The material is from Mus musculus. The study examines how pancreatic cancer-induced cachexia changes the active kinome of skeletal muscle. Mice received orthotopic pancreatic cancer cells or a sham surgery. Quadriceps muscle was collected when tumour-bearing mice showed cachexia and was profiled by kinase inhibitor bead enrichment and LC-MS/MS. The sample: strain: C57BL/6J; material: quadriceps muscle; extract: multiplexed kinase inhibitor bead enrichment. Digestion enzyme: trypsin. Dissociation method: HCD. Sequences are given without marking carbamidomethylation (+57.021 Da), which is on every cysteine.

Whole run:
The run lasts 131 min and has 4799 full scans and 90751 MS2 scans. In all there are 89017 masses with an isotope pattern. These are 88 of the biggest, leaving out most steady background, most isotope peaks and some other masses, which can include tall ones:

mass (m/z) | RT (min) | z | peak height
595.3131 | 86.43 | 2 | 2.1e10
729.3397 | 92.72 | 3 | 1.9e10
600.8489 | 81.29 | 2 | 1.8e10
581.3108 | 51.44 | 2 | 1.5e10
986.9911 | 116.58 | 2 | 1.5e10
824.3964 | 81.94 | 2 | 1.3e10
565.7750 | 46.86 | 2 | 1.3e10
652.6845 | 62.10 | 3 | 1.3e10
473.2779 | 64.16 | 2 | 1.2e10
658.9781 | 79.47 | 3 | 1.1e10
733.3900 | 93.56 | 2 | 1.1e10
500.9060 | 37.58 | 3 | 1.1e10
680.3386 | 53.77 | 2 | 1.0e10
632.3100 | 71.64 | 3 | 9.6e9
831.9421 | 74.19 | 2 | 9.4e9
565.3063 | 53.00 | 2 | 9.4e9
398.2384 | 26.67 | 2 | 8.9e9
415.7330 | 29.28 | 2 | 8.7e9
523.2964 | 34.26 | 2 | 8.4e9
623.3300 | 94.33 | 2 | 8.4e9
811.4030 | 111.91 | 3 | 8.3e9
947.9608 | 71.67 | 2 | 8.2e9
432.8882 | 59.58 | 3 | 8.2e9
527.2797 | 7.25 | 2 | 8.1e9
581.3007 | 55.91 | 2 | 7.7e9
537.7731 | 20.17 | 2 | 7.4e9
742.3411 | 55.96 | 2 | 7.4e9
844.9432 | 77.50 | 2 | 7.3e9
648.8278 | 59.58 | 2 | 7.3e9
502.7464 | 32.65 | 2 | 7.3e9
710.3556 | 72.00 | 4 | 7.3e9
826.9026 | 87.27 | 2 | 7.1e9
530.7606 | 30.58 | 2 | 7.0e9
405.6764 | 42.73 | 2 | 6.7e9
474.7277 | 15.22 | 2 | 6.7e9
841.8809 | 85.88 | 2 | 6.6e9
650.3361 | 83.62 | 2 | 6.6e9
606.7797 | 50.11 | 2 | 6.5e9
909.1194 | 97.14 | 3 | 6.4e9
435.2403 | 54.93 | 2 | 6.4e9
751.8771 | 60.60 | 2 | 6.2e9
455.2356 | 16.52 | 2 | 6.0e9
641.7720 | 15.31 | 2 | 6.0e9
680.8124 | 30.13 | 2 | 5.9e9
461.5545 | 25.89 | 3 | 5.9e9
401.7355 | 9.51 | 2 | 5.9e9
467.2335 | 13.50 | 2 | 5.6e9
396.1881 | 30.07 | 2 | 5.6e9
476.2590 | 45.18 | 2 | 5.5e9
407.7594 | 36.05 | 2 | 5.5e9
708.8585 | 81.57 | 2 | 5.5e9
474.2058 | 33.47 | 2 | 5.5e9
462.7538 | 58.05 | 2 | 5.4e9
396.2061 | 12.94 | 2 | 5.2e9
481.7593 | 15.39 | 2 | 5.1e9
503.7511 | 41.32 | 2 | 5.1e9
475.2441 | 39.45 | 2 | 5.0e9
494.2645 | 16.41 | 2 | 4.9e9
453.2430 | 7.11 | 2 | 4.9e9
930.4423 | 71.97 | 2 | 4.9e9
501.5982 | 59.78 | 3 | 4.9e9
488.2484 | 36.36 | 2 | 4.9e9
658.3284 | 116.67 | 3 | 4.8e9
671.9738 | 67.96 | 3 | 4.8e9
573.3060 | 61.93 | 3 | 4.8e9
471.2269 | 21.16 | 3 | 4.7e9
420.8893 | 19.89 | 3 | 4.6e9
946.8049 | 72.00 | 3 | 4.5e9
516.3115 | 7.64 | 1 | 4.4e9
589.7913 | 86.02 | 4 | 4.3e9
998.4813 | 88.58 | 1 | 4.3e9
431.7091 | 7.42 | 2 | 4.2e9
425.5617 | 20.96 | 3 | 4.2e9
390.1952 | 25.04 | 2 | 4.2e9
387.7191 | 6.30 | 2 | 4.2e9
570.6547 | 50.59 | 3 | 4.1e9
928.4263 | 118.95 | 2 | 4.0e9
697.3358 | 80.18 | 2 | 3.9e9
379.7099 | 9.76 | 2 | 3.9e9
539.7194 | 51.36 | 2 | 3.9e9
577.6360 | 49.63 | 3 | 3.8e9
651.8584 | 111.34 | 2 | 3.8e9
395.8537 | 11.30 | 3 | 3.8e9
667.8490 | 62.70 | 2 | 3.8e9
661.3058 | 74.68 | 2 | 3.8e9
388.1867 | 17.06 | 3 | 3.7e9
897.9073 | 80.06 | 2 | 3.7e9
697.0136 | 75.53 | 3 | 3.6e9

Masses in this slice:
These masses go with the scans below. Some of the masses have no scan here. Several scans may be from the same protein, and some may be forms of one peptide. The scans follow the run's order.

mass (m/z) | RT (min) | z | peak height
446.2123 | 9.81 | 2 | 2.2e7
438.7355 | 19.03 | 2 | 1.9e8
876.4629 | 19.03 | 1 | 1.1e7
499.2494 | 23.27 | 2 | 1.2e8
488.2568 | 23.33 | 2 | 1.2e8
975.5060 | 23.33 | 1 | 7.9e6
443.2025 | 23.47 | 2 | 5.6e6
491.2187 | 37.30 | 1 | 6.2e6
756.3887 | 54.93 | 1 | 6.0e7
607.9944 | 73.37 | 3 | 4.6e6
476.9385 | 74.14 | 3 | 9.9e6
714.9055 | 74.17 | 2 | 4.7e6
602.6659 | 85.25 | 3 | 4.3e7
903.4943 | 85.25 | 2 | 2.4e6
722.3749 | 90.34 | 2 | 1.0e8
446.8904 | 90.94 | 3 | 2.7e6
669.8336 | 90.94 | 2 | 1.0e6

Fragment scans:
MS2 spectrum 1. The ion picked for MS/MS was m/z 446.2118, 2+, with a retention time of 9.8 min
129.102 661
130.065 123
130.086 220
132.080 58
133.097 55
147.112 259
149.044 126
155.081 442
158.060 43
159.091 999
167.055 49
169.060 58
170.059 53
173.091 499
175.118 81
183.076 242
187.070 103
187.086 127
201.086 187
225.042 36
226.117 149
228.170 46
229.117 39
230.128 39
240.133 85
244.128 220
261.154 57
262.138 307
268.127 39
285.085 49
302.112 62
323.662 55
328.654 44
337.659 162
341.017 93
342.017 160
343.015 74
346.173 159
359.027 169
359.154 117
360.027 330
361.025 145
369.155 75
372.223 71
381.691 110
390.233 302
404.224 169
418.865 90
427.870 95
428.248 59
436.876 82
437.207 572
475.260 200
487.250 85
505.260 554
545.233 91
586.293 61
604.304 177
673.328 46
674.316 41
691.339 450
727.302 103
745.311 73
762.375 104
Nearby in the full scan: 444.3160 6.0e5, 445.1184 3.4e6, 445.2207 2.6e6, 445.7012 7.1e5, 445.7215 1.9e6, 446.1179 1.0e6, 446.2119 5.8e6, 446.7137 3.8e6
Ions assigned: 147.112 [y1] | 262.138 [y2] | 390.233 [y3] | 505.260 [y4] | 691.339 [y5] | 346.173 [y5++] | 762.375 [y6] | 381.691 [y6++] | 201.086 [b2] | 745.311 [b6] | 129.102 [y1-H2O] | 130.086 [y1-NH3] | 244.128 [y2-H2O] | 372.223 [y3-H2O] | 487.250 [y4-H2O] | 673.328 [y5-H2O] | 674.316 [y5-NH3] | 337.659 [y5-NH3++] | 183.076 [b2-H2O] | 369.155 [b3-H2O] | 727.302 [b6-H2O] | 173.091 [a2] | 437.207 [p-H2O++] | 302.112 [WD internal] | 359.154 [DKD internal] | 545.233 [WDKD internal] | 159.091 [Imm-W]
Ranked matches: {"EAWDKDK": "99%"}
Protein: Nebulin (Neb, A0A571BF58)

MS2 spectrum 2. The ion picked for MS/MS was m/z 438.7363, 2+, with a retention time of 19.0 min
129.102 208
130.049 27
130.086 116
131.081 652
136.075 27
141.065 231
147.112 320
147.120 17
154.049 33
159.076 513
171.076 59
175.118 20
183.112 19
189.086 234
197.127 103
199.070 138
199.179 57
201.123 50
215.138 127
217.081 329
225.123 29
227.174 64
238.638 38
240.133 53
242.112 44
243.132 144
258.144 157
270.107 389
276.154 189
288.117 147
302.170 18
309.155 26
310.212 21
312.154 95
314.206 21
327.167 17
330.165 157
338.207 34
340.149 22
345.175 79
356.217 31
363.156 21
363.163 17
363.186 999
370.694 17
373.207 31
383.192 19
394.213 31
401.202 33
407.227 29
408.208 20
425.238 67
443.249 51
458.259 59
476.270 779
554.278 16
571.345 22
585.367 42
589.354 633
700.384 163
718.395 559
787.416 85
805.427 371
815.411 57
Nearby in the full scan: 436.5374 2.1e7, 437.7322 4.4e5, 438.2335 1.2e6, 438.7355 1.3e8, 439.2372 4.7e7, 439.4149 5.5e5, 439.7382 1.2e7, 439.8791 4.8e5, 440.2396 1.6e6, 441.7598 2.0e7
Ions assigned: 147.112 [y1] | 276.154 [y2] | 363.186 [y3] | 476.270 [y4] | 238.638 [y4++] | 589.354 [y5] | 718.395 [y6] | 805.427 [y7] | 159.076 [b2] | 288.117 [b3] | 401.202 [b4] | 129.102 [y1-H2O] | 130.086 [y1-NH3] | 258.144 [y2-H2O] | 345.175 [y3-H2O] | 458.259 [y4-H2O] | 571.345 [y5-H2O] | 700.384 [y6-H2O] | 787.416 [y7-H2O] | 394.213 [y7-H2O++] | 141.065 [b2-H2O] | 270.107 [b3-H2O] | 383.192 [b4-H2O] | 131.081 [a2] | 373.207 [a4] | 183.112 [IS-H2O internal] | 189.086 [SE-CO internal] | 199.070 [SE-H2O internal] | 199.179 [II-CO internal] | 201.123 [IS internal] | 215.138 [EI-CO internal] | 217.081 [SE internal] | 225.123 [EI-H2O internal] | 227.174 [II internal] | 243.132 [EI internal] | 312.154 [SEI-H2O internal] | 314.206 [IIS internal] | 330.165 [SEI internal] | 338.207 [EII-H2O internal] | 356.217 [EII internal] | 443.249 [SEII internal]
Ranked matches: {"ASEIISEK": "99%"}
Protein: Nebulin (Neb, A0A571BF58)

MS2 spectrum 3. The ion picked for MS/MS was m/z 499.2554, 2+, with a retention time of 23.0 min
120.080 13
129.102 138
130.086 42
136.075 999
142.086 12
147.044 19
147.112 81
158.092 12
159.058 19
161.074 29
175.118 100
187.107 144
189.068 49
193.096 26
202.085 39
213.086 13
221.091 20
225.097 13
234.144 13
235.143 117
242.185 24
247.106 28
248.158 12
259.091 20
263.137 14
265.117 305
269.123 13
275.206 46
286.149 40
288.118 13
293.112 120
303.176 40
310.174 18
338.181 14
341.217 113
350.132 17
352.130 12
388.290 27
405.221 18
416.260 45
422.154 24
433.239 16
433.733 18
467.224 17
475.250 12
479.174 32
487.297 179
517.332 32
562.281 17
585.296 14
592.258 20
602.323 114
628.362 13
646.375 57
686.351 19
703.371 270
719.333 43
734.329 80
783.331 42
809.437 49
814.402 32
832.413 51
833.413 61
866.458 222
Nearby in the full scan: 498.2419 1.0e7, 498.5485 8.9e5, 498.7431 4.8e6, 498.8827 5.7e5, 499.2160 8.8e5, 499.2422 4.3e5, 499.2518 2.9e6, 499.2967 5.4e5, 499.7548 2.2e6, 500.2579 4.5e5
Ions assigned: 147.112 [y1] | 275.206 [y2] | 388.290 [y3] | 517.332 [y4] | 646.375 [y5] | 809.437 [y6] | 405.221 [y6++] | 866.458 [y7] | 433.733 [y7++] | 189.068 [b2] | 352.130 [b3] | 129.102 [y1-H2O] | 130.086 [y1-NH3] | 628.362 [y5-H2O] | 161.074 [a2] | 350.132 [GYE internal] | 422.154 [YEE internal] | 479.174 [GYEE internal] | 136.075 [Imm-Y]
Ranked matches: {"MGYEELKK": "99%"}
Protein: Nebulin (Neb, A0A571BF58)
Likely also present: YETDAIQR/2 at m/z 498.24, with 175.118 [y1] | 293.112 [b2] | 303.176 [y2] | 416.260 [y3] | 487.297 [y4] | 602.323 [y5] | 703.371 [y6] | 832.413 [y7]

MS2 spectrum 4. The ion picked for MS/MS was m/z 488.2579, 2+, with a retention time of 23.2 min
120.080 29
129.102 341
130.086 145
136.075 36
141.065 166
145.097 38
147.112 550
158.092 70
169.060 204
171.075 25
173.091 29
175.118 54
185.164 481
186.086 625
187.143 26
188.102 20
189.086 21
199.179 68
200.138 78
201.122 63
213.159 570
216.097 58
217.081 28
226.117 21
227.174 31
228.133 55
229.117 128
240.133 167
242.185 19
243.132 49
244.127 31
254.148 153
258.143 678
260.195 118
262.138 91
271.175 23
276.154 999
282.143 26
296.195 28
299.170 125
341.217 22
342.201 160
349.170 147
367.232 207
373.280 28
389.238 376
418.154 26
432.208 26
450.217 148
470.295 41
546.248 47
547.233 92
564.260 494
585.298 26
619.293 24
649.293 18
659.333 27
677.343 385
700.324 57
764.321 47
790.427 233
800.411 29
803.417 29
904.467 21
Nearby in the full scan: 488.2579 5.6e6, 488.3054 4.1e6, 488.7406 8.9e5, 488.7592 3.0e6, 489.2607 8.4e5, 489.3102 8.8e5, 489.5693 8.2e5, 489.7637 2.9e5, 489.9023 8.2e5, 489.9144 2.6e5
Ions assigned: 147.112 [y1] | 262.138 [y2] | 349.170 [y3] | 450.217 [y4] | 564.260 [y5] | 677.343 [y6] | 790.427 [y7] | 904.467 [y8] | 186.086 [b2] | 299.170 [b3] | 129.102 [y1-H2O] | 130.086 [y1-NH3] | 244.127 [y2-H2O] | 432.208 [y4-H2O] | 546.248 [y5-H2O] | 547.233 [y5-NH3] | 659.333 [y6-H2O] | 169.060 [b2-NH3] | 282.143 [b3-NH3] | 158.092 [a2] | 271.175 [a3] | 341.217 [NLI internal] | 418.154 [NTSD internal]
Ranked matches: {"ANLINTSDK": "99%"}
Protein: Nebulin (Neb, A0A571BF58)

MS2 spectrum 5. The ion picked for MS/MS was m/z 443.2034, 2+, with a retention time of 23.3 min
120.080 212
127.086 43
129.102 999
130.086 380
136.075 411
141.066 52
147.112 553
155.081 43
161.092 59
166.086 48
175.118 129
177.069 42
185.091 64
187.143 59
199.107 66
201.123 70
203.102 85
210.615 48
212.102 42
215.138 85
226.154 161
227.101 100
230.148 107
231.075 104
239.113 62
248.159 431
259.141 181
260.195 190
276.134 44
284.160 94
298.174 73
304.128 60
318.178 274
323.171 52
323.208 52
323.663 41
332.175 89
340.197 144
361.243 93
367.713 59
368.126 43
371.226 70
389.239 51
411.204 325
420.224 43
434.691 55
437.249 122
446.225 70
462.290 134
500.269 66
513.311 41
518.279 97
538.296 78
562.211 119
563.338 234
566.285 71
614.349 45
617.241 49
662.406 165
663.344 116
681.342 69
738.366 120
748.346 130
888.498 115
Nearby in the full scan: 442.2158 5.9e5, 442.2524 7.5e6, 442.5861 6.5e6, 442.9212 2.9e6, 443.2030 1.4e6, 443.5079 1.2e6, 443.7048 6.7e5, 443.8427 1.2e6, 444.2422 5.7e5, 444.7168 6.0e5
Ions assigned: 147.112 [y1] | 260.195 [y2] | 389.239 [y3] | 518.279 [y4] | 681.342 [y5] | 738.366 [y6] | 368.126 [b3] | 129.102 [y1-H2O] | 130.086 [y1-NH3] | 371.226 [y3-H2O] | 500.269 [y4-H2O] | 141.066 [b2-CH4SO] | 304.128 [b3-CH4SO] | 562.211 [b5-CH4SO] | 177.069 [a2] | 411.204 [p-CH4SO++] | 434.691 [p-NH3++] | 136.075 [Imm-Y]
Ranked matches: {"M(ox)GYEELK": "99%"}
Protein: Nebulin (Neb, A0A571BF58)

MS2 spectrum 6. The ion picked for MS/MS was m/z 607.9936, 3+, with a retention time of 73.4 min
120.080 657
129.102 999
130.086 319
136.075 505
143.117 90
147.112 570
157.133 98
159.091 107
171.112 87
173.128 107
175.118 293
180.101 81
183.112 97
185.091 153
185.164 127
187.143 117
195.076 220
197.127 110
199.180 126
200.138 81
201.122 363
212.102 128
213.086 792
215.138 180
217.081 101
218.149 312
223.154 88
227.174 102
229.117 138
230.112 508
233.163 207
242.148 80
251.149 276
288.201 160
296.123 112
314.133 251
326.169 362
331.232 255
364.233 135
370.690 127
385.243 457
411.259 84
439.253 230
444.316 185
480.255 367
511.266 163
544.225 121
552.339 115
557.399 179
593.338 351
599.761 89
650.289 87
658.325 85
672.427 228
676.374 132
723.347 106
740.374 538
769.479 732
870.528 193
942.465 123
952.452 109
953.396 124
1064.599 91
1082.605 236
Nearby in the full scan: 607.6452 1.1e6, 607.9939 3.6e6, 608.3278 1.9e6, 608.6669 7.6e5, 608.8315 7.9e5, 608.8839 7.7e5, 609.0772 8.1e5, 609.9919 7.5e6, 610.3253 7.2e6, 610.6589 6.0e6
Ions assigned: 147.112 [y1] | 218.149 [y2] | 331.232 [y3] | 444.316 [y4] | 557.399 [y5] | 672.427 [y6] | 769.479 [y7] | 385.243 [y7++] | 870.528 [y8] | 1082.605 [y10] | 230.112 [b2] | 480.255 [b4] | 593.338 [b5] | 740.374 [b6] | 370.690 [b6++] | 952.452 [b8] | 129.102 [y1-H2O] | 130.086 [y1-NH3] | 200.138 [y2-H2O] | 201.122 [y2-NH3] | 1064.599 [y10-H2O] | 212.102 [b2-H2O] | 213.086 [b2-NH3] | 326.169 [b3-NH3] | 676.374 [b6-CH4SO] | 723.347 [b6-NH3] | 199.180 [II-CO internal] | 217.081 [DT internal] | 223.154 [IH-CO internal] | 227.174 [II internal] | 229.117 [DI internal] | 242.148 [QI internal] | 251.149 [IH internal] | 296.123 [PDT-H2O internal] | 314.133 [PDT internal] | 364.233 [IHI internal] | 439.253 [PDII internal] | 511.266 [IHIM(ox) internal] | 552.339 [PDIIL internal]
Ranked matches: {"TQIHIM(ox)PDTPDIILAK": "99%"}
Protein: Nebulin (Neb, A0A571BF58)

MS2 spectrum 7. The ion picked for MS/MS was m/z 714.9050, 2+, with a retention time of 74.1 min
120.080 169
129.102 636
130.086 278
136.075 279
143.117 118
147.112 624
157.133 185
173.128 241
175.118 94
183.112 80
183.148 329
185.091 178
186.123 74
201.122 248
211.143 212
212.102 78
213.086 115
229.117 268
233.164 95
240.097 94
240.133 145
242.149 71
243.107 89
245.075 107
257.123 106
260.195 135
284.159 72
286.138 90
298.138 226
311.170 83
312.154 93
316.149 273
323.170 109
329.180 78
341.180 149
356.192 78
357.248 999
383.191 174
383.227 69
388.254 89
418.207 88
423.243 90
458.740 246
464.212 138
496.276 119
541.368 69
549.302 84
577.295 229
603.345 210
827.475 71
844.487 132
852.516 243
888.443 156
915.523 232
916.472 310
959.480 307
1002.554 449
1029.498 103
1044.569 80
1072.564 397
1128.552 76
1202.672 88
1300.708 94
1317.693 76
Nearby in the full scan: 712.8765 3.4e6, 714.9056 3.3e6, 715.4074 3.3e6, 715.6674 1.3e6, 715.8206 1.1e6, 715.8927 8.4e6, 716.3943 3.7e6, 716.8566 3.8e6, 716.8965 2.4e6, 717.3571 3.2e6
Ions assigned: 147.112 [y1] | 260.195 [y2] | 357.248 [y3] | 541.368 [y5] | 852.516 [y8] | 1300.708 [y12] | 186.123 [b2] | 464.212 [b4] | 577.295 [b5] | 888.443 [b8] | 959.480 [b9] | 1072.564 [b10] | 129.102 [y1-H2O] | 130.086 [y1-NH3] | 549.302 [a5] | 1044.569 [a10] | 286.138 [VDA internal] | 312.154 [PVD internal] | 383.191 [PVDA internal] | 496.276 [PVDAI internal] | 136.075 [Imm-Y]
Ranked matches: {"KGYDLPVDAIPIK": "99%"}
Protein: Nebulin (Neb, A0A571BF58)
Likely also present: IDSLSAQLSQLQK/2 at m/z 715.89, with 229.117 [b2] | 316.149 [b3] | 388.254 [y3] | 603.345 [y5] | 844.487 [y7] | 915.523 [y8] | 1002.554 [y9] | 1202.672 [y11] | 1317.693 [y12]

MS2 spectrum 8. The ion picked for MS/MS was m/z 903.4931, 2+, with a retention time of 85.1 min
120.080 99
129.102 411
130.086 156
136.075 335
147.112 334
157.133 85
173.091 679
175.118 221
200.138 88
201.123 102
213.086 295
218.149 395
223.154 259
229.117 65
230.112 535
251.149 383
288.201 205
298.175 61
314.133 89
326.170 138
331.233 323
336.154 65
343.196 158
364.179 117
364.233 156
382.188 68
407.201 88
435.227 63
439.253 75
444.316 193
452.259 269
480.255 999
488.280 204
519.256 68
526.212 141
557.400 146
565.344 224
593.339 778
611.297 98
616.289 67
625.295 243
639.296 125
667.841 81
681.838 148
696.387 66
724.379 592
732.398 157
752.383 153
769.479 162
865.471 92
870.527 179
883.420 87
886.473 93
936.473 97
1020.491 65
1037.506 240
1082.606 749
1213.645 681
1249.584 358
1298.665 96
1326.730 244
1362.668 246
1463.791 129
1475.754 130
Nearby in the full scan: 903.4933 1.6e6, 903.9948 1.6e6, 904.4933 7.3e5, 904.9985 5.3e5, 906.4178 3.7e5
Relative to scan 6, the neutral mass is about 15.99 Da lighter. Shared peaks include scan 6's y1, y2, y3, y4, y5, y7, y8 and y10. Moved by the same mass: that scan's b6 to 724.379.
Ions assigned: 147.112 [y1] | 218.149 [y2] | 331.233 [y3] | 444.316 [y4] | 557.400 [y5] | 769.479 [y7] | 870.527 [y8] | 1082.606 [y10] | 1213.645 [y11] | 1326.730 [y12] | 1463.791 [y13] | 732.398 [y13++] | 230.112 [b2] | 343.196 [b3] | 480.255 [b4] | 593.339 [b5] | 724.379 [b6] | 1037.506 [b9] | 519.256 [b9++] | 1249.584 [b11] | 625.295 [b11++] | 1362.668 [b12] | 681.838 [b12++] | 1475.754 [b13] | 129.102 [y1-H2O] | 130.086 [y1-NH3] | 200.138 [y2-H2O] | 201.123 [y2-NH3] | 213.086 [b2-NH3] | 326.170 [b3-NH3] | 616.289 [b11-H2O++] | 452.259 [a4] | 565.344 [a5] | 696.387 [a6] | 223.154 [IH-CO internal] | 229.117 [DI internal] | 251.149 [IH internal] | 314.133 [PDT internal] | 364.233 [IHI internal] | 382.188 [HIM internal] | 439.253 [PDII internal] | 526.212 [PDTPD internal] | 639.296 [PDTPDI internal]
Ranked matches: {"TQIHIMPDTPDIILAK": "99%"}
Protein: Nebulin (Neb, A0A571BF58)

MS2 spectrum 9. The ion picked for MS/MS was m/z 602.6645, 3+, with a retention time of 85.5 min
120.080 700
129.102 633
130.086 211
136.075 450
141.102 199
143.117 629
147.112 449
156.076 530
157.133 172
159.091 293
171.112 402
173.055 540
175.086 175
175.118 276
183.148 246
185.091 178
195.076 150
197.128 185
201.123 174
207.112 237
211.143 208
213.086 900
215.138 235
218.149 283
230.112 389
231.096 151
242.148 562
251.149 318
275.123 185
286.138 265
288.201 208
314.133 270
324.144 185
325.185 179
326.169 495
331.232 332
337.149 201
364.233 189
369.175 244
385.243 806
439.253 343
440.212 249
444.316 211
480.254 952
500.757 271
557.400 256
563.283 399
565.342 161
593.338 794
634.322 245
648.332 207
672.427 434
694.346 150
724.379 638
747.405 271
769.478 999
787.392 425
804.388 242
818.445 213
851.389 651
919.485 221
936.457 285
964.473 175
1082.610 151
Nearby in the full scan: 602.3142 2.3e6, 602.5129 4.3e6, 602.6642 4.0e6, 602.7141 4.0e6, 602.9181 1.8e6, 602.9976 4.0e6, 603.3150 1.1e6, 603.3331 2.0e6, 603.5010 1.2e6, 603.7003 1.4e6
Same neutral mass as scan 8, in a different charge state and at about the same time. The peaks in common include scan 8's b6, y1, y2, y3, y4, y5, y7 and y10.
Ions assigned: 147.112 [y1] | 218.149 [y2] | 331.232 [y3] | 444.316 [y4] | 557.400 [y5] | 672.427 [y6] | 769.478 [y7] | 385.243 [y7++] | 1082.610 [y10] | 230.112 [b2] | 480.254 [b4] | 593.338 [b5] | 724.379 [b6] | 936.457 [b8] | 129.102 [y1-H2O] | 130.086 [y1-NH3] | 201.123 [y2-NH3] | 213.086 [b2-NH3] | 325.185 [b3-H2O] | 326.169 [b3-NH3] | 565.342 [a5] | 314.133 [PDT internal] | 364.233 [IHI internal] | 439.253 [PDII internal]
Ranked matches: {"TQIHIMPDTPDIILAK": "99%"}
Protein: Nebulin (Neb, A0A571BF58)

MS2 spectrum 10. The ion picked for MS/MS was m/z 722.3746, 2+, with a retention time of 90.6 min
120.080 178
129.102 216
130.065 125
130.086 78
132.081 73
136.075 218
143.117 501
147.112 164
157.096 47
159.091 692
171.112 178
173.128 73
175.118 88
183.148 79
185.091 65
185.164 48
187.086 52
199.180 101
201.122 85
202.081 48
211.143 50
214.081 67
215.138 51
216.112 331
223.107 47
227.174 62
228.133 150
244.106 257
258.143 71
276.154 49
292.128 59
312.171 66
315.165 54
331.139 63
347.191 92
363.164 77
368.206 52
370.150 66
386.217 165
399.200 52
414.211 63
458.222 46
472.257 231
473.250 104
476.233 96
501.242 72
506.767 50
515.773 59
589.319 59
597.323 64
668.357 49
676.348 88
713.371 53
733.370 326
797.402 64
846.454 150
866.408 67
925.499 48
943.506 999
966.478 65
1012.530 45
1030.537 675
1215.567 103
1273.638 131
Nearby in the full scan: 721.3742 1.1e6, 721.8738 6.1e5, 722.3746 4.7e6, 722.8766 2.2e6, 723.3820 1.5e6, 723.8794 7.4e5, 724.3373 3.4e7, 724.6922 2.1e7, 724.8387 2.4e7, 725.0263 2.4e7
Ions assigned: 147.112 [y1] | 276.154 [y2] | 347.191 [y3] | 476.233 [y4] | 589.319 [y5] | 676.348 [y6] | 733.370 [y7] | 846.454 [y8] | 943.506 [y9] | 472.257 [y9++] | 1030.537 [y10] | 515.773 [y10++] | 1273.638 [y12] | 171.112 [b2] | 228.133 [b3] | 414.211 [b4] | 501.242 [b5] | 129.102 [y1-H2O] | 130.086 [y1-NH3] | 258.143 [y2-H2O] | 458.222 [y4-H2O] | 925.499 [y9-H2O] | 1012.530 [y10-H2O] | 506.767 [y10-H2O++] | 143.117 [a2] | 386.217 [a4] | 473.250 [a5] | 713.371 [p-H2O++] | 157.096 [SP-CO internal] | 173.128 [SL-CO internal] | 183.148 [PL-CO internal] | 185.091 [SP internal] | 201.122 [SL internal] | 211.143 [PL internal] | 216.112 [GW-CO internal] | 244.106 [GW internal] | 331.139 [GWS internal] | 597.323 [PLGSLE internal] | 159.091 [Imm-W]
Ranked matches: {"GIGWSPLGSLEAEK": "99%"}
Protein: Nebulin (Neb, A0A571BF58)

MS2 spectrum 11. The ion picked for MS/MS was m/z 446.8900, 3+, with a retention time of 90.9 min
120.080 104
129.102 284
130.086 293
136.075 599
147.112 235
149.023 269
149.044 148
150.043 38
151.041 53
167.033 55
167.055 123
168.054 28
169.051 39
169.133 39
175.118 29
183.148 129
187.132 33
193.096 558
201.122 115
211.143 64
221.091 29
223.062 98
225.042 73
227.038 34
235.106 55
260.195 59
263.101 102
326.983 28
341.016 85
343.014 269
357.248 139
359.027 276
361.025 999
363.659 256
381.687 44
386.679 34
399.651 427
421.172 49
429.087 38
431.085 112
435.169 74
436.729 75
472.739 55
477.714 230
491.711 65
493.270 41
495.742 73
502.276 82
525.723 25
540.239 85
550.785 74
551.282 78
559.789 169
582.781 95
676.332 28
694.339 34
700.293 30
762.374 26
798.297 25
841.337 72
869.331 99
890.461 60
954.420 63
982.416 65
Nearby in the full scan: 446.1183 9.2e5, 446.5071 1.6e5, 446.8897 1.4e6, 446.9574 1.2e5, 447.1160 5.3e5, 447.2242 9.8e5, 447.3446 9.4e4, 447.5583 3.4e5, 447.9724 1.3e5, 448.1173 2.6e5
Against scan 7, the neutral mass is about 90.15 Da lighter. Shared peaks include that scan's y1, y2 and y3. Shifted by that mass: that scan's b8 to 798.297 (b7 here), b9 to 869.331 (b8 here), b10 to 982.416 (b9 here).
Ions assigned: 147.112 [y1] | 260.195 [y2] | 357.248 [y3] | 694.339 [y6] | 890.461 [y8] | 502.276 [y9++] | 559.789 [y10++] | 221.091 [b2] | 798.297 [b7] | 869.331 [b8] | 982.416 [b9] | 129.102 [y1-H2O] | 130.086 [y1-NH3] | 676.332 [y6-H2O] | 436.729 [y8-H2O++] | 493.270 [y9-H2O++] | 550.785 [y10-H2O++] | 551.282 [y10-NH3++] | 193.096 [a2] | 841.337 [a8] | 954.420 [a9] | 136.075 [Imm-Y]
Ranked matches: {"GYDLPVDAIPIK + a calcium ion in place of two protons (+37.947 Da) (site open)": "90%"}
Protein: Nebulin (Neb, A0A571BF58)

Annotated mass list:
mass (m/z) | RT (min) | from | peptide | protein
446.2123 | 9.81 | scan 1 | EAWDKDK | Neb
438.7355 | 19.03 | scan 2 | ASEIISEK | Neb
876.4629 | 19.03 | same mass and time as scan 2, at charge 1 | ASEIISEK | Neb
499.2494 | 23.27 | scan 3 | MGYEELKK | Neb
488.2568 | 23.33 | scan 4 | ANLINTSDK | Neb
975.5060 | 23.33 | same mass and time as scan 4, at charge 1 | ANLINTSDK | Neb
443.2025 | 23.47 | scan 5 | M(ox)GYEELK | Neb
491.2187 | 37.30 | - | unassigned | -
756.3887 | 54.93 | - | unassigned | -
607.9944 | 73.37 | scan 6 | TQIHIM(ox)PDTPDIILAK | Neb
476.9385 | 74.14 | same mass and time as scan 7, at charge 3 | KGYDLPVDAIPIK | Neb
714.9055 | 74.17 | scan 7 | KGYDLPVDAIPIK | Neb
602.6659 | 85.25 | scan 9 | TQIHIMPDTPDIILAK | Neb
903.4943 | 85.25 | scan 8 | TQIHIMPDTPDIILAK | Neb
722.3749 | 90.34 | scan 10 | GIGWSPLGSLEAEK | Neb
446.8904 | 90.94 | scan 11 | GYDLPVDAIPIK with a calcium ion in place of two protons (+37.947 Da); the site is not settled | Neb
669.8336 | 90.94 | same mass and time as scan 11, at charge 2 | GYDLPVDAIPIK and a calcium ion in place of two protons (+37.947 Da), position not fixed by the fragments | Neb

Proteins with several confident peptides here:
- Scans 1, 2, 3, 4, 5, 6, 7, 8, 9, 10 and 11: 9 peptides of Nebulin (Neb, A0A571BF58). These scans cover residues 2416-2429, 2433-2440, 2477-2508 and 2512-2532 of its 7523 residues.